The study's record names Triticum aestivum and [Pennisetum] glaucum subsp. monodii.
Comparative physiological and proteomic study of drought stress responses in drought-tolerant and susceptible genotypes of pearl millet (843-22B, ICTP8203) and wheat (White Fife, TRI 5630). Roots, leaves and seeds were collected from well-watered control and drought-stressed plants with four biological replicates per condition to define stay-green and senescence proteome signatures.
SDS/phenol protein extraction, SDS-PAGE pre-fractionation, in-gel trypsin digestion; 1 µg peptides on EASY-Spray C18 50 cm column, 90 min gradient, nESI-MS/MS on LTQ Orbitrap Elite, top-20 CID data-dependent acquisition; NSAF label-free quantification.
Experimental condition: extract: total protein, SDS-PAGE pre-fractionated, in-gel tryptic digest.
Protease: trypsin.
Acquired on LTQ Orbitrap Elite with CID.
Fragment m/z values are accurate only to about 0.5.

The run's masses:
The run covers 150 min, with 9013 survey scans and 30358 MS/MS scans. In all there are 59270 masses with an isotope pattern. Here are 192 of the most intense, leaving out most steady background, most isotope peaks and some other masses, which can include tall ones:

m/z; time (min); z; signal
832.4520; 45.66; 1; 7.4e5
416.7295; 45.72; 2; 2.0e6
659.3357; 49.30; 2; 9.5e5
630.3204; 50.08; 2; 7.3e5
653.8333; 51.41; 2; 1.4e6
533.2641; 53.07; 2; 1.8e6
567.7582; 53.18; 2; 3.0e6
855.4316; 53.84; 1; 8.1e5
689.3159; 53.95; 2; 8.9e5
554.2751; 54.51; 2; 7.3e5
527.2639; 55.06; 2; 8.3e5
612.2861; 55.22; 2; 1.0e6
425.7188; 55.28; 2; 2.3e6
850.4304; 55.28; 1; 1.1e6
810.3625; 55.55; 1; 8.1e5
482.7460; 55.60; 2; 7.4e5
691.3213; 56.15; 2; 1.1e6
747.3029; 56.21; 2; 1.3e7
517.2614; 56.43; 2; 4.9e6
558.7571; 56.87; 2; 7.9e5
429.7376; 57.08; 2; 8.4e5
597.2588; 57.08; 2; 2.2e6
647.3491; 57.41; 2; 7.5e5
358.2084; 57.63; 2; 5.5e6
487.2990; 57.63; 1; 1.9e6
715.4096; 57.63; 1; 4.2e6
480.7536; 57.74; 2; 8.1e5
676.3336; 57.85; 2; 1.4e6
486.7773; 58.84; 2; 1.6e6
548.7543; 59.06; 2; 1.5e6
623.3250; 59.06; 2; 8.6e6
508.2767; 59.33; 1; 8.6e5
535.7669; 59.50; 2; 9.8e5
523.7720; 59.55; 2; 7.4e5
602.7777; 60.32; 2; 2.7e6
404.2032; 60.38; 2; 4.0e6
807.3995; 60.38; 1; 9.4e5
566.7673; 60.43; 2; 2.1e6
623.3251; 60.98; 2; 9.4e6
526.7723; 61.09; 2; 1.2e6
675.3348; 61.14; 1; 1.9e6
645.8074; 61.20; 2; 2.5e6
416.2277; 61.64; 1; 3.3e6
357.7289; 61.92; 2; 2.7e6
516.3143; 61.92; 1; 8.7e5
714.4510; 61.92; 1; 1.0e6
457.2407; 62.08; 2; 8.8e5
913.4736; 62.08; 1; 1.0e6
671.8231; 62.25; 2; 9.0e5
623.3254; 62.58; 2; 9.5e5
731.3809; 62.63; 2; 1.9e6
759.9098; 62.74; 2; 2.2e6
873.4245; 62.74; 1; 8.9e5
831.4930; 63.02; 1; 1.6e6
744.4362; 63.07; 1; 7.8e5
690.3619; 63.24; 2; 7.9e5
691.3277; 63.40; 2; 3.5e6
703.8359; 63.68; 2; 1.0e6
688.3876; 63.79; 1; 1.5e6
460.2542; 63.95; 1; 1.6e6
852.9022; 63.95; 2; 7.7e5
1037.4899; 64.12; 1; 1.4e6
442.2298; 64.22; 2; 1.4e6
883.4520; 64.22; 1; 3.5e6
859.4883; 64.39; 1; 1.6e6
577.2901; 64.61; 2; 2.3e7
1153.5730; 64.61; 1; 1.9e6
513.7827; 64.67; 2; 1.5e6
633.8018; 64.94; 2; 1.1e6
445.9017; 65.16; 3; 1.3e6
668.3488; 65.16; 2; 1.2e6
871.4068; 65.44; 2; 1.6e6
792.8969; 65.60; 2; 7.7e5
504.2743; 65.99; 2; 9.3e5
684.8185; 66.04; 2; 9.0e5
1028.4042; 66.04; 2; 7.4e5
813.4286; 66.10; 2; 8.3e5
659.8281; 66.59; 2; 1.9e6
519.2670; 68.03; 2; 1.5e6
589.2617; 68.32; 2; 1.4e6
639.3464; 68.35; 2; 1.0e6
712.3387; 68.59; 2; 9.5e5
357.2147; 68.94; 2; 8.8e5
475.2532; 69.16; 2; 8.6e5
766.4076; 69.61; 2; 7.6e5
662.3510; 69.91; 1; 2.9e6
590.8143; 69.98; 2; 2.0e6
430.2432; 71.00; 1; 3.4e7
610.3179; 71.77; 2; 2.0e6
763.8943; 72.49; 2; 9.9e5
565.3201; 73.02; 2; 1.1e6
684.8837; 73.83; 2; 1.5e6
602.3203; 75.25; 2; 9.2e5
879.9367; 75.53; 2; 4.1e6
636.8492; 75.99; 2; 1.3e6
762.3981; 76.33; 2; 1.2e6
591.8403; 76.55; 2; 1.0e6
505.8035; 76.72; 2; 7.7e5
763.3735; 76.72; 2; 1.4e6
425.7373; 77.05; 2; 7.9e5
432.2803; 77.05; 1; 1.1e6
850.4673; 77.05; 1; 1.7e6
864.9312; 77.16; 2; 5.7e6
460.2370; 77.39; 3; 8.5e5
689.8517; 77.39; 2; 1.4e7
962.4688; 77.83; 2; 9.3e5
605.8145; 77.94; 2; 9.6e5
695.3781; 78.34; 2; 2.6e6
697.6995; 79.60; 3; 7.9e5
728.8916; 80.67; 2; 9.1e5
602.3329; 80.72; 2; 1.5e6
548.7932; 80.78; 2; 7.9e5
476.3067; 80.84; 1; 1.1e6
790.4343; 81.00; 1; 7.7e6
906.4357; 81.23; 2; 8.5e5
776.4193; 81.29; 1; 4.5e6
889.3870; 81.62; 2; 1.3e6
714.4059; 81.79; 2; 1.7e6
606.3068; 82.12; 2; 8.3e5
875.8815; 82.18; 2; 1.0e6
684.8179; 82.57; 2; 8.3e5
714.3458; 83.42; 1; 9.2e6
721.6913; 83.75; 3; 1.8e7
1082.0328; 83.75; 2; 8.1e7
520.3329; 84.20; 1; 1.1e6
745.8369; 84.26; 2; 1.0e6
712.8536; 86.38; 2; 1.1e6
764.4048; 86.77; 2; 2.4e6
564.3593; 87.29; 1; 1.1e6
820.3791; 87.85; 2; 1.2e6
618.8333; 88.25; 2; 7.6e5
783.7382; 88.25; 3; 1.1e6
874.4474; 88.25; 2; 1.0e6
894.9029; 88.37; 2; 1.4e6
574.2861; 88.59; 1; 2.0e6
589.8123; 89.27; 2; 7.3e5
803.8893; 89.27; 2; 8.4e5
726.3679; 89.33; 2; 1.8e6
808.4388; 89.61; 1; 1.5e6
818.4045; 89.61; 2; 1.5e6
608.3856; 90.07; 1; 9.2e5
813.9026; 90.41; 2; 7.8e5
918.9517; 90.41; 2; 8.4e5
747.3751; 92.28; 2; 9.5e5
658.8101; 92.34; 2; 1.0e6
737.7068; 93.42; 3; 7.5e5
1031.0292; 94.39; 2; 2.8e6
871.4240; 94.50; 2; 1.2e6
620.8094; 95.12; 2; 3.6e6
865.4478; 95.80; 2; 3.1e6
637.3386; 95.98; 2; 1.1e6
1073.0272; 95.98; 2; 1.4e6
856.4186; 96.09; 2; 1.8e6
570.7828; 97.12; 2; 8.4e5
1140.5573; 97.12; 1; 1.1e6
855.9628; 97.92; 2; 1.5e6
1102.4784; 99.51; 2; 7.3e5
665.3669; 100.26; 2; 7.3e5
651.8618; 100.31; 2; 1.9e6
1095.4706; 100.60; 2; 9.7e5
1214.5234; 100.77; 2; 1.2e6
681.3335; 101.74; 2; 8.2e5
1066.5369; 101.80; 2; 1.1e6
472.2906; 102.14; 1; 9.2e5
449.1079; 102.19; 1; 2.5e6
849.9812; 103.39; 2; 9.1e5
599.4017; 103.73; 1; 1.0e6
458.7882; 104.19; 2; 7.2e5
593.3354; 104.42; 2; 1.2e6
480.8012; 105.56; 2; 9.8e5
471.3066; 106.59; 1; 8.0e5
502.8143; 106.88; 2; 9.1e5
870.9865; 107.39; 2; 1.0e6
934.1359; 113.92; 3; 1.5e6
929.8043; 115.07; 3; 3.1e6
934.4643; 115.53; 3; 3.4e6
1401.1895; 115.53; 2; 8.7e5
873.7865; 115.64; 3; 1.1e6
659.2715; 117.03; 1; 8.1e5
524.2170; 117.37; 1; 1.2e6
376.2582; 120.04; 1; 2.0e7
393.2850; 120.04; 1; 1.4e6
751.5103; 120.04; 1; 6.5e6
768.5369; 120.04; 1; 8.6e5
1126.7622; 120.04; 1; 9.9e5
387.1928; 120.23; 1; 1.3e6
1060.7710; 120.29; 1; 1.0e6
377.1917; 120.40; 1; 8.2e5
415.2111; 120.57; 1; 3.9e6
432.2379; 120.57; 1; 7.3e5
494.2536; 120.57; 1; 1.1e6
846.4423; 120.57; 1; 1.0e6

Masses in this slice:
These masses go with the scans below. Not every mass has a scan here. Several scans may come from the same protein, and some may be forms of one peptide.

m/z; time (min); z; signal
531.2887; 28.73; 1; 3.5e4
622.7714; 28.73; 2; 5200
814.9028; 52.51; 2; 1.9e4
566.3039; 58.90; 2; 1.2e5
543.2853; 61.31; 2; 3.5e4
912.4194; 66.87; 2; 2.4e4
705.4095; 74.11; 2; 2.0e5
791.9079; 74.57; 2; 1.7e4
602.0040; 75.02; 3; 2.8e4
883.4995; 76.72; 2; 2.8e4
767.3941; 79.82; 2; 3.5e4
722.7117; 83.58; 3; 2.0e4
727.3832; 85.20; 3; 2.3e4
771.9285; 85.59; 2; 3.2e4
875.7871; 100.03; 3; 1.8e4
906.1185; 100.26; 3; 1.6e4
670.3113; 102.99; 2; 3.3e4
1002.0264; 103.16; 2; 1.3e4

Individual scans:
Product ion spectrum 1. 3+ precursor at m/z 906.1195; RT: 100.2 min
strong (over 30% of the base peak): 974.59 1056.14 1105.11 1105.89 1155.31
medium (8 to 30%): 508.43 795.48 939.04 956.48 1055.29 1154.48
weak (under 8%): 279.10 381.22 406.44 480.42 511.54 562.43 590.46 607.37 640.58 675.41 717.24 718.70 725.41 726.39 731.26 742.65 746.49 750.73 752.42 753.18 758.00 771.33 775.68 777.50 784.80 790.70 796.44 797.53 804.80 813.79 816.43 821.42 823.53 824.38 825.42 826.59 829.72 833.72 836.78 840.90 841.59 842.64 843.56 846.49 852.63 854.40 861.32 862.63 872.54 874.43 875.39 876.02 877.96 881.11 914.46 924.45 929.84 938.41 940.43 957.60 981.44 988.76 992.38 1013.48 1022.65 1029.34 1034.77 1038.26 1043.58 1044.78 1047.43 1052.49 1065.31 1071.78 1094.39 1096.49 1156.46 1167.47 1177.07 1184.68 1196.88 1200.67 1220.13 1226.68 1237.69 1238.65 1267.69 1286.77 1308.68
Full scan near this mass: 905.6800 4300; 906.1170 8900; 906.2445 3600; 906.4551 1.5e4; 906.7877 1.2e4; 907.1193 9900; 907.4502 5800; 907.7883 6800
Ranking:
1. GFGFVVYADPAAVDAALQEPHTLDGR | 90%
Protein: RRM domain-containing protein (CFC21_006383, A0A9R1DBS5, Triticum aestivum)
Peak assignments: {"508.43": "b5", "607.37": "b6", "795.48": "y7", "796.44": "y7 iso1", "924.45": "y8", "956.48": "b9", "957.60": "b9 iso1", "1052.49": "y9", "1055.29": "y20²⁺", "1105.11": "y21²⁺", "1154.48": "y22²⁺"}

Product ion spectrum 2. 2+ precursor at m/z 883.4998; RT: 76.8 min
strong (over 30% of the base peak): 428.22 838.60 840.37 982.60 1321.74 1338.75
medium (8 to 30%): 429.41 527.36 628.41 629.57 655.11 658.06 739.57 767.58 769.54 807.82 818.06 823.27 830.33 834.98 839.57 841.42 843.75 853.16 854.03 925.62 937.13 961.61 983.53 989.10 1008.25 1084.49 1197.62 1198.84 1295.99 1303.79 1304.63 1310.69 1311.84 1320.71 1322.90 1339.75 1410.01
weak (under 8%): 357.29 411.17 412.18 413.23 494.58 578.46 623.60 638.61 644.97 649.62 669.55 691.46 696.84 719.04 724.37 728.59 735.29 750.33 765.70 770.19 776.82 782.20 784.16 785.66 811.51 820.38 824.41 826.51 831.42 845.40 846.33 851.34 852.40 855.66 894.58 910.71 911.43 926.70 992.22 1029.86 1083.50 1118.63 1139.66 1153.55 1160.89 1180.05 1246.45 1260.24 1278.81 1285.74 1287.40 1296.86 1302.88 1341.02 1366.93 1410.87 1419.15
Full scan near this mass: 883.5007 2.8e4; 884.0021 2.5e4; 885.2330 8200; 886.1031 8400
Ranking:
1. (carb)-GQKVLNTGSPITVPVGR | 55%
2. GQK(carb)VLNTGSPITVPVGR | 35%
These differ only in where the modification sits.
Protein: ATP synthase subunit beta (LOC123182954, A0A3B5Y5K9, Triticum aestivum)
Peak assignments under the best match: {"357.29": "b3", "428.22": "y4", "429.41": "y4 iso1", "527.36": "y5", "628.41": "y6", "724.37": "y7-NH3", "767.58": "b7-NH3", "769.54": "y15²⁺", "838.60": "y8", "839.57": "y8 iso1", "911.43": "b9-NH3", "925.62": "y9", "926.70": "y9 iso1", "982.60": "y10", "983.53": "y10 iso1", "1083.50": "y11", "1197.62": "y12", "1310.69": "y13", "1320.71": "b13-H2O", "1321.74": "b13-NH3", "1322.90": "b13-NH3 iso1", "1338.75": "b13", "1339.75": "b13 iso1", "1410.01": "y14", "1410.87": "y14 iso1"}

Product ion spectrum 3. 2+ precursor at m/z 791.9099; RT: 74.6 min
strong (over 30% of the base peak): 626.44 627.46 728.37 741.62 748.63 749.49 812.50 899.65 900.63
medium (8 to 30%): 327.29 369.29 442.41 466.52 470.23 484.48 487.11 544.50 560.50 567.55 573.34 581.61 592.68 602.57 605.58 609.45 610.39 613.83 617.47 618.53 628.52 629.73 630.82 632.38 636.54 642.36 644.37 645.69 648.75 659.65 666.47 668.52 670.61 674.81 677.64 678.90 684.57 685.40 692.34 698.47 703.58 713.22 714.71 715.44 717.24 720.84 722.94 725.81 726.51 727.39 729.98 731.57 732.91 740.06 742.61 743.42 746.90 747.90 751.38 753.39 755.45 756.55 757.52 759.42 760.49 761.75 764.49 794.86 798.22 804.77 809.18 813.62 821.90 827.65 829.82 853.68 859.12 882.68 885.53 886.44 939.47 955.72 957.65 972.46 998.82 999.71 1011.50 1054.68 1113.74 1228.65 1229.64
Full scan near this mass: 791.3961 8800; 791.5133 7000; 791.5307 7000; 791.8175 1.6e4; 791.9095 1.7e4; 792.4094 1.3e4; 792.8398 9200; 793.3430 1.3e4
Ranking:
1. TPGVDDVSGEPLIQR | 99%
Protein: adenylate kinase (CFC21_064986, A0A9R1H3N3, Triticum aestivum)
Peak assignments: {"327.29": "a4", "442.41": "a5", "470.23": "b5", "626.44": "y5", "627.46": "y5 iso1", "666.47": "b7-H2O", "741.62": "y14²⁺", "753.39": "b8-H2O", "755.45": "y6", "812.50": "y7", "813.62": "y7 iso1", "899.65": "y8", "900.63": "y8 iso1", "939.47": "b10-H2O", "998.82": "y9", "999.71": "y9 iso1", "1054.68": "b11", "1113.74": "y10", "1228.65": "y11", "1229.64": "y11 iso1"}

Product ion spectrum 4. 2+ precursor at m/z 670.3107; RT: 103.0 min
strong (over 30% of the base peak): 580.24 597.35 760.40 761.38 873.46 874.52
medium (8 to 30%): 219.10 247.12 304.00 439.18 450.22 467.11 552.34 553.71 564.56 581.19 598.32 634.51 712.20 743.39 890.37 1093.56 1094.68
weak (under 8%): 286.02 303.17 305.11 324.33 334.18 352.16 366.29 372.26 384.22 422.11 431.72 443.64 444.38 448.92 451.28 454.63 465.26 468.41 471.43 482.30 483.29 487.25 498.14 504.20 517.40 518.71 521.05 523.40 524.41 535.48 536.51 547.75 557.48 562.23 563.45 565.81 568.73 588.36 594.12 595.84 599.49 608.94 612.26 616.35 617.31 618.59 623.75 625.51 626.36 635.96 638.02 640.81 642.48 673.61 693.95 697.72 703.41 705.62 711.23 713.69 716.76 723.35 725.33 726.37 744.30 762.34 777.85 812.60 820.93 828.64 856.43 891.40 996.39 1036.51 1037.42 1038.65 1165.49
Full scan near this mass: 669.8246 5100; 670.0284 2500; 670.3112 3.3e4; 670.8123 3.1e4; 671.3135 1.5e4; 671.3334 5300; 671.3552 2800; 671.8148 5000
Ranking:
1. DMGYLYFFQR | 99%
Protein: Ubiquitin carboxyl-terminal hydrolase (LOC123077561, A0A3B6GSV9, Triticum aestivum)
Peak assignments: {"219.10": "a2", "247.12": "b2", "303.17": "y2", "304.00": "b3", "439.18": "a4", "450.22": "y3", "451.28": "y3 iso1", "467.11": "b4", "552.34": "a5", "562.23": "b5-H2O", "580.24": "b5", "581.19": "b5 iso1", "597.35": "y4", "598.32": "y4 iso1", "725.33": "b6-H2O", "743.39": "b6 or y5-NH3", "760.40": "y5", "761.38": "y5 iso1", "856.43": "y6-NH3", "873.46": "y6", "874.52": "y6 iso1", "890.37": "b7", "891.40": "b7 iso1", "1036.51": "y7", "1037.42": "b8", "1093.56": "y8", "1094.68": "y8 iso1", "1165.49": "b9"}

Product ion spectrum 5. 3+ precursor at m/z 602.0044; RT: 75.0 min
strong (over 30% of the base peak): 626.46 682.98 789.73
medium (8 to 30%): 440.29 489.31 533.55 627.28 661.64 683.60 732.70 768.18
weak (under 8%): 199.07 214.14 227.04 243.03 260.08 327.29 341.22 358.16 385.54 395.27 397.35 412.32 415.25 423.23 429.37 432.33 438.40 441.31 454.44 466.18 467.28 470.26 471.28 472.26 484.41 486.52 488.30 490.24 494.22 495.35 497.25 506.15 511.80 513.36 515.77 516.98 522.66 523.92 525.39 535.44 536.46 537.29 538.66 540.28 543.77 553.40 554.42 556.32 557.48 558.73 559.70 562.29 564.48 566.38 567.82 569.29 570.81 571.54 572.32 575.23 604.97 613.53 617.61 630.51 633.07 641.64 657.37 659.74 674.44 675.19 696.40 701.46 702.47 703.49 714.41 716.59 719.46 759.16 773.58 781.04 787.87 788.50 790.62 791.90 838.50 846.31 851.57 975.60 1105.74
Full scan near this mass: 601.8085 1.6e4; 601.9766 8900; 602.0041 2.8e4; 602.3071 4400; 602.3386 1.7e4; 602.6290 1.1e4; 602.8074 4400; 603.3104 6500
Ranking:
1. IINVIGEPIDHK(carb)GDIK | 70%
2. something unlisted | 30%
Protein: ATP synthase subunit beta (LOC123182954, A0A3B5Y5K9, Triticum aestivum), if the peptide is right
Peak assignments: {"227.04": "b2", "260.08": "y2", "341.22": "b3", "432.33": "y4", "440.29": "b4", "441.31": "b4 iso1", "533.55": "y9²⁺", "553.40": "b5", "554.42": "b5 iso1", "626.46": "y11²⁺", "682.98": "y12²⁺", "732.70": "y13²⁺", "789.73": "y14²⁺"}

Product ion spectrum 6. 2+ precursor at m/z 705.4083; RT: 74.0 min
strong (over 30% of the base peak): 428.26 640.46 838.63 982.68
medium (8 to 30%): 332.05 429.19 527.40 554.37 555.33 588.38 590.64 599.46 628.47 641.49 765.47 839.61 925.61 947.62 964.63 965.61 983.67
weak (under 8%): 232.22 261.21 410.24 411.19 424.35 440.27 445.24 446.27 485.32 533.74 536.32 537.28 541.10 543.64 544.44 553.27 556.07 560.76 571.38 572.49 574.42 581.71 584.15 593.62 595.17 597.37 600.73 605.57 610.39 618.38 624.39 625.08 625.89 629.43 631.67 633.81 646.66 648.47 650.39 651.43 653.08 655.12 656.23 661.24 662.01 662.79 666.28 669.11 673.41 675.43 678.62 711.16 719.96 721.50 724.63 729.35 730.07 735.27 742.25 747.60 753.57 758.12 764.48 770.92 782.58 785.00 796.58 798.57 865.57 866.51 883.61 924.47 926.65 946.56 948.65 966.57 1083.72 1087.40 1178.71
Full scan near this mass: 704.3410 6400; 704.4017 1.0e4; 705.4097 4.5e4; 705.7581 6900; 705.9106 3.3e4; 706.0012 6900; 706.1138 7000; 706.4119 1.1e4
Ranking:
1. VLNTGSPITVPVGR | 99%
Protein: ATP synthase subunit beta (LOC123182954, A0A3B5Y5K9, Triticum aestivum)
Peak assignments: {"232.22": "y2", "428.26": "y4 or b4", "485.32": "b5", "527.40": "y5", "554.37": "b6-H2O", "590.64": "y12-H2O²⁺", "599.46": "y12²⁺", "628.47": "y6", "629.43": "y6 iso1", "764.48": "b8-H2O", "765.47": "b8-NH3", "782.58": "b8", "838.63": "y8", "839.61": "y8 iso1", "865.57": "b9-H2O", "866.51": "b9-NH3", "883.61": "b9", "925.61": "y9", "926.65": "y9 iso1", "964.63": "b10-H2O or y10-H2O", "982.68": "y10", "983.67": "y10 iso1", "1083.72": "y11", "1178.71": "b12"}

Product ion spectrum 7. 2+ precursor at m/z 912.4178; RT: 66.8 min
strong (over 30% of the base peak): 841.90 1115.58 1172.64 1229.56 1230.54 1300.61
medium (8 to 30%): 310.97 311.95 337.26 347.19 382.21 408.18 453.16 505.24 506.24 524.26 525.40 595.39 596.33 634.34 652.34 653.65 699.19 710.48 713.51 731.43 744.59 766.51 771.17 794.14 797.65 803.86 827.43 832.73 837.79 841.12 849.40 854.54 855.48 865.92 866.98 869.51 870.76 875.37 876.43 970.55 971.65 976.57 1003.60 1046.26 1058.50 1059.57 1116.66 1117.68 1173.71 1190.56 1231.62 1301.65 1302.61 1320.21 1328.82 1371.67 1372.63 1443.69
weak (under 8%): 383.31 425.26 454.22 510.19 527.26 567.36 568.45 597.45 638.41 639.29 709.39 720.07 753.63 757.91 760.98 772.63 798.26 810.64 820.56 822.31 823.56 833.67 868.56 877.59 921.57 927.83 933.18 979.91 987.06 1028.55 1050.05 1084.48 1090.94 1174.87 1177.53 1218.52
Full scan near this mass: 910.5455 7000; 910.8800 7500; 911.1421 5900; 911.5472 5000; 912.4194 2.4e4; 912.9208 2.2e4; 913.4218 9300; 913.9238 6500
Ranking:
1. AAPAAAAAGGGFGGYESAGDR | 99%
Protein: RHOMBOID-like protein (LOC123112772, A0A3B6LQZ1, Triticum aestivum)
Peak assignments: {"347.19": "y3", "382.21": "b5", "425.26": "a6", "453.16": "b6", "505.24": "y5", "524.26": "b7", "525.40": "b7 iso1", "567.36": "a8", "595.39": "b8", "634.34": "y6 or b9-H2O", "652.34": "b9", "709.39": "b10", "766.51": "b11", "854.54": "y8", "855.48": "y8 iso1", "970.55": "b13", "1058.50": "y10", "1059.57": "y10 iso1", "1115.58": "y11", "1116.66": "y11 iso1", "1172.64": "y12", "1173.71": "y12 iso1", "1190.56": "b15", "1229.56": "y13", "1230.54": "y13 iso1", "1300.61": "y14", "1371.67": "y15", "1372.63": "y15 iso1"}

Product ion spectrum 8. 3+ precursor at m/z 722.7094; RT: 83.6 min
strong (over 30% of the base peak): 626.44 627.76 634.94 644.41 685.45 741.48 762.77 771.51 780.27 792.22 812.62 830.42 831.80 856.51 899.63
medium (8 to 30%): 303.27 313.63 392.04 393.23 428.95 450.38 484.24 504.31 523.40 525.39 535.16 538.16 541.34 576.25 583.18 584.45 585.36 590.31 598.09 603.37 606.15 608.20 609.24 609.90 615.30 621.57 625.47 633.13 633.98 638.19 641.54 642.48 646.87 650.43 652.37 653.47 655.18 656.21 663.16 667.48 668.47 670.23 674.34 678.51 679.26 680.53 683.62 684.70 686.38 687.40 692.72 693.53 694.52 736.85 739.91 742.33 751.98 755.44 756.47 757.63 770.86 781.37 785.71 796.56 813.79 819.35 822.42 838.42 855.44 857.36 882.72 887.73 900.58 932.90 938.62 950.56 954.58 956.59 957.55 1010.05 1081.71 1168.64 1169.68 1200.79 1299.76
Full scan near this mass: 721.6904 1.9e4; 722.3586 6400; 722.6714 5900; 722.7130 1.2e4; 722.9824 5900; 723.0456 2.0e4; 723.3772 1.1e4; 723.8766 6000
Relative to scan 3, this peptide measures about 583.30 Da heavier. Shared peaks include that scan's y5, y7, y8 and y14²⁺.
Ranking:
1. FAPPK(carb)TPGVDDVSGEPLIQR | 85%
2. something unlisted | 15%
Protein: adenylate kinase (CFC21_064986, A0A9R1H3N3, Triticum aestivum)
Peak assignments: {"303.27": "y2", "392.04": "b7²⁺", "584.45": "b5", "626.44": "y5", "667.48": "b6-H2O", "685.45": "b6", "686.38": "b6 iso1", "741.48": "y14²⁺", "792.22": "y15²⁺", "812.62": "y7", "813.79": "y7 iso1", "899.63": "y8", "900.58": "y8 iso1", "938.62": "b9", "1010.05": "y19²⁺", "1168.64": "b11", "1169.68": "b11 iso1"}

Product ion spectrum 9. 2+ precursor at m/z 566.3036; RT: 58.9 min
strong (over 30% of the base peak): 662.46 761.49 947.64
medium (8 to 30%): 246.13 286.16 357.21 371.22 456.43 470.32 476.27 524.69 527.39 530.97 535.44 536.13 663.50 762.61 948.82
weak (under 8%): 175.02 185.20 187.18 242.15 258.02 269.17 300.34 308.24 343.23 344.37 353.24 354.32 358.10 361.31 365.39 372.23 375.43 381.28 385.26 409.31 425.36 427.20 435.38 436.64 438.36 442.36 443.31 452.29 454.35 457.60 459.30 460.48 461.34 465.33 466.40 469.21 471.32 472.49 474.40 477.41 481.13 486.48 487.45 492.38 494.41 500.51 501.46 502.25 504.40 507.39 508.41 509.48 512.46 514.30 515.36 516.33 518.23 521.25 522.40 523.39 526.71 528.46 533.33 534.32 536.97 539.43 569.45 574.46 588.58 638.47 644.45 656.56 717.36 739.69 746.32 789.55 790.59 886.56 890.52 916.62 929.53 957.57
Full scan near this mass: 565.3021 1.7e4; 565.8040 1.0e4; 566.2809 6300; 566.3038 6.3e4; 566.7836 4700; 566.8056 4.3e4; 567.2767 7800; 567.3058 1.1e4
Ranking:
1. AIGEVVSTEAR | 99%
Protein: Fibronectin type III-like domain-containing protein (CFC21_019679, A0A9R1J505, Triticum aestivum)
Peak assignments: {"185.20": "b2", "242.15": "b3", "246.13": "y2", "343.23": "a4", "353.24": "b4-H2O", "357.21": "y3-H2O", "358.10": "y3-H2O iso1", "371.22": "b4", "372.23": "b4 iso1", "452.29": "b5-H2O", "459.30": "y4-NH3", "470.32": "b5", "471.32": "b5 iso1", "476.27": "y4", "477.41": "y4 iso1", "530.97": "y10²⁺", "569.45": "b6", "638.47": "b7-H2O", "644.45": "y6-H2O", "662.46": "y6", "663.50": "y6 iso1", "761.49": "y7", "762.61": "y7 iso1", "886.56": "b9", "890.52": "y8", "947.64": "y9", "948.82": "y9 iso1", "957.57": "b10"}

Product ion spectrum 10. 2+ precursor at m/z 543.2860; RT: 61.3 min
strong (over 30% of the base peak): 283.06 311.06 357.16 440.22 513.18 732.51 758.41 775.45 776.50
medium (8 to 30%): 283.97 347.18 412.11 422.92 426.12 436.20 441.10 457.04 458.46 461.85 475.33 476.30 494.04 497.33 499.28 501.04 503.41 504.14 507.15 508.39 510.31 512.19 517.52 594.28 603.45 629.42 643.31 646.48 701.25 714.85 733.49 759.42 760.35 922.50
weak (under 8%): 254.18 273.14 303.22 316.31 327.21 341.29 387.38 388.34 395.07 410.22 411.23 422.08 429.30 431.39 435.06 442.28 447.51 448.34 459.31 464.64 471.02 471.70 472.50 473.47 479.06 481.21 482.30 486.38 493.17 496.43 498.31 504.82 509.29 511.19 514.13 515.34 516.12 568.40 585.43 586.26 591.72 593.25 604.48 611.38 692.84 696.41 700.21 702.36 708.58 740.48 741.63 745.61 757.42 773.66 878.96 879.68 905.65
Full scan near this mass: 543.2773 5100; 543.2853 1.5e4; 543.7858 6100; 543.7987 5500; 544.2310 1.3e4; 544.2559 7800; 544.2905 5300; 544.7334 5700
Ranking:
1. YFEK(carb)QSLK | 90%
Protein: Ubiquitin carboxyl-terminal hydrolase (LOC123077561, A0A3B6GSV9, Triticum aestivum)
Peak assignments: {"283.06": "a2", "311.06": "b2", "347.18": "y3", "440.22": "b3", "441.10": "b3 iso1", "475.33": "y4", "476.30": "y4 iso1", "594.28": "b4-NH3", "611.38": "b4", "629.42": "y5-NH3", "646.48": "y5", "757.42": "y6-H2O", "758.41": "y6-NH3", "759.42": "y6-NH3 iso1", "775.45": "y6", "776.50": "y6 iso1", "922.50": "y7"}

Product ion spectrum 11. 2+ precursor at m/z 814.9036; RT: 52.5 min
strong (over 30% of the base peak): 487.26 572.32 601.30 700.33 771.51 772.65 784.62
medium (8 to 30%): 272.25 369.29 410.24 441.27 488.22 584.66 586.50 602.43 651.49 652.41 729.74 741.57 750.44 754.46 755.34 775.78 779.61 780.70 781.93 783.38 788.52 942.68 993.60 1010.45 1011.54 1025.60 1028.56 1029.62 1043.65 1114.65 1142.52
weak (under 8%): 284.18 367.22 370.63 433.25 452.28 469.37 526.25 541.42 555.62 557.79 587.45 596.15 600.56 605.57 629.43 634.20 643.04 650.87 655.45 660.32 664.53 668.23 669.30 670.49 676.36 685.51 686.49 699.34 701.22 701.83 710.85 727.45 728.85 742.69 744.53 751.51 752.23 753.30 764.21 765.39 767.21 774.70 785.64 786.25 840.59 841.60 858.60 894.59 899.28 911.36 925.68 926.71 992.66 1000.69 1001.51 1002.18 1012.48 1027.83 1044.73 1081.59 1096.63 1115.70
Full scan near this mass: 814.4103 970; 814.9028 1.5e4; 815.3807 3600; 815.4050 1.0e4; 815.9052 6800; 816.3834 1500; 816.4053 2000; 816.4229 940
Ranking:
1. EEQQATK(carb)AVNPSAGR | 90%
Protein: RRM domain-containing protein (CFC21_006383, A0A9R1DBS5, Triticum aestivum)
Peak assignments: {"369.29": "b3-H2O", "469.37": "y5-H2O", "487.26": "y5", "488.22": "y5 iso1", "586.50": "b5", "587.45": "b5 iso1", "601.30": "y6", "602.43": "y6 iso1", "669.30": "b6-H2O", "700.33": "y7", "701.22": "y7 iso1", "750.44": "y14²⁺", "754.46": "y8-NH3", "771.51": "y8", "772.65": "y8 iso1", "942.68": "y9", "1010.45": "b9-H2O", "1025.60": "y10-H2O", "1028.56": "b9", "1043.65": "y10", "1044.73": "y10 iso1", "1096.63": "y11-H2O", "1114.65": "y11", "1115.70": "y11 iso1", "1142.52": "b10"}

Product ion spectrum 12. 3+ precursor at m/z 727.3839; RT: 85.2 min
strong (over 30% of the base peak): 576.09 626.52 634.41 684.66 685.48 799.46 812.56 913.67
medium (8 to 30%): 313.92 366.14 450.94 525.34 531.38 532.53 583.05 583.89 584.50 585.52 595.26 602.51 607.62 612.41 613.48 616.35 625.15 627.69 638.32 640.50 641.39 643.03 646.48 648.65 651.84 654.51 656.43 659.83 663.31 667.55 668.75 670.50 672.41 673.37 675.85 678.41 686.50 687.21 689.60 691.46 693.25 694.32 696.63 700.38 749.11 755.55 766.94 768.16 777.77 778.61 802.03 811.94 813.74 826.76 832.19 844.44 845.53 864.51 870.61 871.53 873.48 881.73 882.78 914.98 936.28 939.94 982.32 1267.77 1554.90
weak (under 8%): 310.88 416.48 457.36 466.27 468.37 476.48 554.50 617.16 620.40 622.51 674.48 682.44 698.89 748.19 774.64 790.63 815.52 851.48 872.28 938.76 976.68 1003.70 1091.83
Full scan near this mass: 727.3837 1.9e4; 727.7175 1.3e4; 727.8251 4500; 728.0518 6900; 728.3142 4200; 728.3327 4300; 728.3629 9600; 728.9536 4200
Ranking:
1. FAPPK(carb)TPGVDDVTGEPLIQR | 80%
2. (carb)-FAPPKTPGVDDVTGEPLIQR | 5%
3. something unlisted | 15%
These differ only in where the modification sits.
Protein: a variant or close relative of adenylate kinase (CFC21_064986, A0A9R1H3N3, Triticum aestivum)
Peak assignments under the best match: {"313.92": "y5²⁺", "416.48": "y3", "457.36": "y8²⁺", "576.09": "b11-H2O²⁺", "584.50": "b5", "585.52": "b5 iso1", "626.52": "y5", "627.69": "y5 iso1", "634.41": "b12²⁺", "684.66": "b13²⁺", "685.48": "b6", "755.55": "y6", "812.56": "y7", "813.74": "y7 iso1", "826.76": "b16²⁺", "913.67": "y8", "938.76": "b9", "1003.70": "b19²⁺", "1267.77": "b12", "1554.90": "b15"}

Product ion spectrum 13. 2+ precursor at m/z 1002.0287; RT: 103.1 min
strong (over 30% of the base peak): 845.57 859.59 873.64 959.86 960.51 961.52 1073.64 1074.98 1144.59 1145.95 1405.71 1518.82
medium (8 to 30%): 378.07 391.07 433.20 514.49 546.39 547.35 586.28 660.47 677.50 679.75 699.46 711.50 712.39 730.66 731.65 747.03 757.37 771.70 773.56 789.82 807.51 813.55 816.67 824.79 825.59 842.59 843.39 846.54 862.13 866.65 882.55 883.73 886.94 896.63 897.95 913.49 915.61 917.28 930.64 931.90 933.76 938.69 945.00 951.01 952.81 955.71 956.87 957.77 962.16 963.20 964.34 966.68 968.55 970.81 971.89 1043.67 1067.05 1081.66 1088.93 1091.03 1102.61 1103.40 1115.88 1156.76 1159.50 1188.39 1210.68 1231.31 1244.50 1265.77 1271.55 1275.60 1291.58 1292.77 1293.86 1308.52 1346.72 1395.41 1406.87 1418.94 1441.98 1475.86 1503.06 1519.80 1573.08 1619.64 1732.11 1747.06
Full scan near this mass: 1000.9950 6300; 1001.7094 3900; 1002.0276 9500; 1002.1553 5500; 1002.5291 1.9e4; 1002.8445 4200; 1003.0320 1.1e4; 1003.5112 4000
Ranking:
1. VDK(carb)VLNFAIDDAILEER | 45%
2. (carb)-VDKVLNFAIDDAILEER | 35%
3. something unlisted | 20%
These differ only in where the modification sits.
Protein: adenylate kinase (CFC21_064986, A0A9R1H3N3, Triticum aestivum), if the peptide is right
Peak assignments under the best match: {"433.20": "y3", "546.39": "y4", "712.39": "b6", "842.59": "b7-NH3", "845.57": "y7", "846.54": "y7 iso1", "859.59": "b7", "930.64": "b8", "960.51": "y8", "961.52": "y8 iso1", "1043.67": "b9", "1073.64": "y9", "1144.59": "y10", "1291.58": "y11", "1405.71": "y12", "1406.87": "y12 iso1", "1518.82": "y13", "1519.80": "y13 iso1"}

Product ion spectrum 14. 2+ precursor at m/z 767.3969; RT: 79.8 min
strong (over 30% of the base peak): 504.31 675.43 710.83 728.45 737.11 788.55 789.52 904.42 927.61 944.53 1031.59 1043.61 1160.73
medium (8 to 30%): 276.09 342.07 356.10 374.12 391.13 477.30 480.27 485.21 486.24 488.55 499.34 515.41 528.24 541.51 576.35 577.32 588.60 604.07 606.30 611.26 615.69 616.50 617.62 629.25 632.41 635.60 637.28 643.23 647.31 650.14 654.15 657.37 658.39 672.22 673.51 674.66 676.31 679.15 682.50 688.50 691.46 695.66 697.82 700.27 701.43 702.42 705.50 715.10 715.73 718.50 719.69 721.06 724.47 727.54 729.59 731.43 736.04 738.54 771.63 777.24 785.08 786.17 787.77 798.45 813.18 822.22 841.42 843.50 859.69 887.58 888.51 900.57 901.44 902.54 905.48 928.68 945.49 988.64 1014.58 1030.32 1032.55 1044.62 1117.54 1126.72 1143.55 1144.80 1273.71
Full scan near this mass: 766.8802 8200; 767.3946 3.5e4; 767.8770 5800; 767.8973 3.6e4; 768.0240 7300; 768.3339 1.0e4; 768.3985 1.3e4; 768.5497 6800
Ranking:
1. EMIESGVIK(carb)LDEK | 90%
Protein: ATP synthase subunit beta (LOC123182954, A0A3B5Y5K9, Triticum aestivum)
Peak assignments: {"276.09": "y2", "356.10": "b3-H2O", "374.12": "b3", "391.13": "y3", "485.21": "b4-H2O", "504.31": "y4", "629.25": "b6-H2O", "647.31": "b6", "658.39": "y5-NH3", "675.43": "y5", "676.31": "y5 iso1", "728.45": "b7-H2O", "729.59": "b7-H2O iso1", "788.55": "y6", "789.52": "y6 iso1", "841.42": "b8-H2O", "887.58": "y7", "944.53": "y8", "945.49": "y8 iso1", "1031.59": "y9", "1032.55": "y9 iso1", "1143.55": "b10", "1160.73": "y10", "1273.71": "y11"}

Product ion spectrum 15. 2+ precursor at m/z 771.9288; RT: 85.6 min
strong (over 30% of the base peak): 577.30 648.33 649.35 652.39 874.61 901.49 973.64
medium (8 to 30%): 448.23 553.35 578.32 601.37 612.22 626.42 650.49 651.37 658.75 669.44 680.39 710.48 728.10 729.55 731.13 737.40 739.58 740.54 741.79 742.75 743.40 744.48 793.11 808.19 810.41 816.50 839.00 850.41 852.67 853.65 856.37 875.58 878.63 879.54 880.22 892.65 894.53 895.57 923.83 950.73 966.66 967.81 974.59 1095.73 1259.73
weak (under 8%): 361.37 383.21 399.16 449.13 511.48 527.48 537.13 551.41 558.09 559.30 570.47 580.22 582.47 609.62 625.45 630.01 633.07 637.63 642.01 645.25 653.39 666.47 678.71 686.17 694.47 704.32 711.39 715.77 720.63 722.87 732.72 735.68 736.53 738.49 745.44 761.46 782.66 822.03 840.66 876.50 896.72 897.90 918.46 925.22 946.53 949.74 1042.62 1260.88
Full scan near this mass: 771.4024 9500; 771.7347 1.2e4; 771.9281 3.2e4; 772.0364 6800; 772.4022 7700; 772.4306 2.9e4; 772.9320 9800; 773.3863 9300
Ranking:
1. LAVDK(carb)VILAESADR | 90%
Protein: Ubiquitin carboxyl-terminal hydrolase (LOC123077561, A0A3B6GSV9, Triticum aestivum)
Peak assignments: {"361.37": "y3", "448.23": "y4", "449.13": "y4 iso1", "553.35": "b5-NH3", "559.30": "y5-H2O", "570.47": "b5", "577.30": "y5", "578.32": "y5 iso1", "648.33": "y6", "649.35": "y6 iso1", "651.37": "b6-H2O", "652.39": "b6-NH3", "653.39": "b6-NH3 iso1", "669.44": "b6", "743.40": "y7-H2O", "761.46": "y7", "782.66": "b7", "874.61": "y8", "875.58": "y8 iso1", "878.63": "b8-NH3", "895.57": "b8", "896.72": "b8 iso1", "966.66": "b9", "973.64": "y9", "974.59": "y9 iso1", "1095.73": "b10", "1259.73": "y11", "1260.88": "y11 iso1"}

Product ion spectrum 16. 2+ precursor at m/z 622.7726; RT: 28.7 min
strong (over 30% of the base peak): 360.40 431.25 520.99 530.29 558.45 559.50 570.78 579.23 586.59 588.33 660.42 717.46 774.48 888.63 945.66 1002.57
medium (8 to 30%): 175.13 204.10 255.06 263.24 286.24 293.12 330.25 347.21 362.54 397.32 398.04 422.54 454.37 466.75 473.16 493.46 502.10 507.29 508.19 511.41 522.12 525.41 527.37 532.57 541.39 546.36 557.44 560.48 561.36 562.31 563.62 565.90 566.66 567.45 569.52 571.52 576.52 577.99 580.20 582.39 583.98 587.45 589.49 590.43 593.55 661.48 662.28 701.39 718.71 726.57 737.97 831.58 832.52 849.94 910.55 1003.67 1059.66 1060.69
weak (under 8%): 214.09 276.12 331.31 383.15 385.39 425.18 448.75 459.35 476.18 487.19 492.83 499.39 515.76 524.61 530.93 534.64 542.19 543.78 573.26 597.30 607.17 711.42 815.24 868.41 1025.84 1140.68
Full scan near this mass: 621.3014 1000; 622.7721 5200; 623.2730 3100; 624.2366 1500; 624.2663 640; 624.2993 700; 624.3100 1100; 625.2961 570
Ranking:
1. NAGGGGGGGGGDAGGAR | 99%
Protein: a variant or close relative of RRM domain-containing protein (CFC21_006383, A0A9R1DBS5, Triticum aestivum)
Peak assignments: {"175.13": "y1", "286.24": "y3-NH3", "360.40": "y4", "397.32": "b6-NH3", "431.25": "y5", "454.37": "b7-NH3", "502.10": "y14²⁺", "511.41": "b8-NH3", "530.29": "y15²⁺", "546.36": "y6", "565.90": "y16²⁺", "567.45": "b9-H2O", "660.42": "y8", "661.48": "y8 iso1", "717.46": "y9", "774.48": "y10", "831.58": "y11", "832.52": "y11 iso1", "868.41": "b13-NH3", "888.63": "y12", "945.66": "y13", "1002.57": "y14", "1003.67": "y14 iso1", "1059.66": "y15", "1060.69": "y15 iso1"}

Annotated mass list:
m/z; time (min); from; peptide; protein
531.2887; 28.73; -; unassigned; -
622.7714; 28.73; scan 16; NAGGGGGGGGGDAGGAR; a variant or close relative of RRM domain-containing protein (A0A9R1DBS5)
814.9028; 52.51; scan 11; EEQQATK(carb)AVNPSAGR; RRM domain-containing protein (A0A9R1DBS5)
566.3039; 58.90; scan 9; AIGEVVSTEAR; Fibronectin type III-like domain-containing protein (A0A9R1J505)
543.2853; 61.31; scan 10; YFEK(carb)QSLK; Ubiquitin carboxyl-terminal hydrolase (A0A3B6GSV9)
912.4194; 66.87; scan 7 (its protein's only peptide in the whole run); AAPAAAAAGGGFGGYESAGDR; RHOMBOID-like protein (A0A3B6LQZ1) (rests on one peptide)
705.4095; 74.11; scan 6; VLNTGSPITVPVGR; ATP synthase subunit beta (A0A3B5Y5K9)
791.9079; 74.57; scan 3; TPGVDDVSGEPLIQR; adenylate kinase (A0A9R1H3N3)
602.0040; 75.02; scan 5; IINVIGEPIDHK(carb)GDIK (uncertain); ATP synthase subunit beta (A0A3B5Y5K9), if the peptide is right
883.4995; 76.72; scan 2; (carb)-GQKVLNTGSPITVPVGR (site uncertain); ATP synthase subunit beta (A0A3B5Y5K9)
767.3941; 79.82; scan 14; EMIESGVIK(carb)LDEK; ATP synthase subunit beta (A0A3B5Y5K9)
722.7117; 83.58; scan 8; FAPPK(carb)TPGVDDVSGEPLIQR; adenylate kinase (A0A9R1H3N3)
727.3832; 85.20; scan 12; FAPPK(carb)TPGVDDVTGEPLIQR (site uncertain); a variant or close relative of adenylate kinase (A0A9R1H3N3)
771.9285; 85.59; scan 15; LAVDK(carb)VILAESADR; Ubiquitin carboxyl-terminal hydrolase (A0A3B6GSV9)
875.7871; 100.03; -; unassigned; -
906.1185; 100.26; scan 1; GFGFVVYADPAAVDAALQEPHTLDGR; RRM domain-containing protein (A0A9R1DBS5)
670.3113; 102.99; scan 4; DMGYLYFFQR; Ubiquitin carboxyl-terminal hydrolase (A0A3B6GSV9)
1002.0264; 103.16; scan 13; VDK(carb)VLNFAIDDAILEER (only a guess); adenylate kinase (A0A9R1H3N3), if the peptide is right

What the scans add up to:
- Scans 1, 11 and 16: 3 peptides of RRM domain-containing protein (CFC21_006383, A0A9R1DBS5, Triticum aestivum) or of its close relatives.
- Scans 2, 6 and 14: 3 peptides of ATP synthase subunit beta (LOC123182954, A0A3B5Y5K9, Triticum aestivum). These scans cover residues 145-161 and 272-284 of its 553 residues. Scan 5 may belong here too.
- Scans 3, 8 and 12: 3 peptides of adenylate kinase (CFC21_064986, A0A9R1H3N3, Triticum aestivum) or of its close relatives. Scan 13 may belong here too.
- Scans 4, 10 and 15: 3 peptides of Ubiquitin carboxyl-terminal hydrolase (LOC123077561, A0A3B6GSV9, Triticum aestivum). These scans cover residues 167-180, 373-380 and 818-827 of its 830 residues.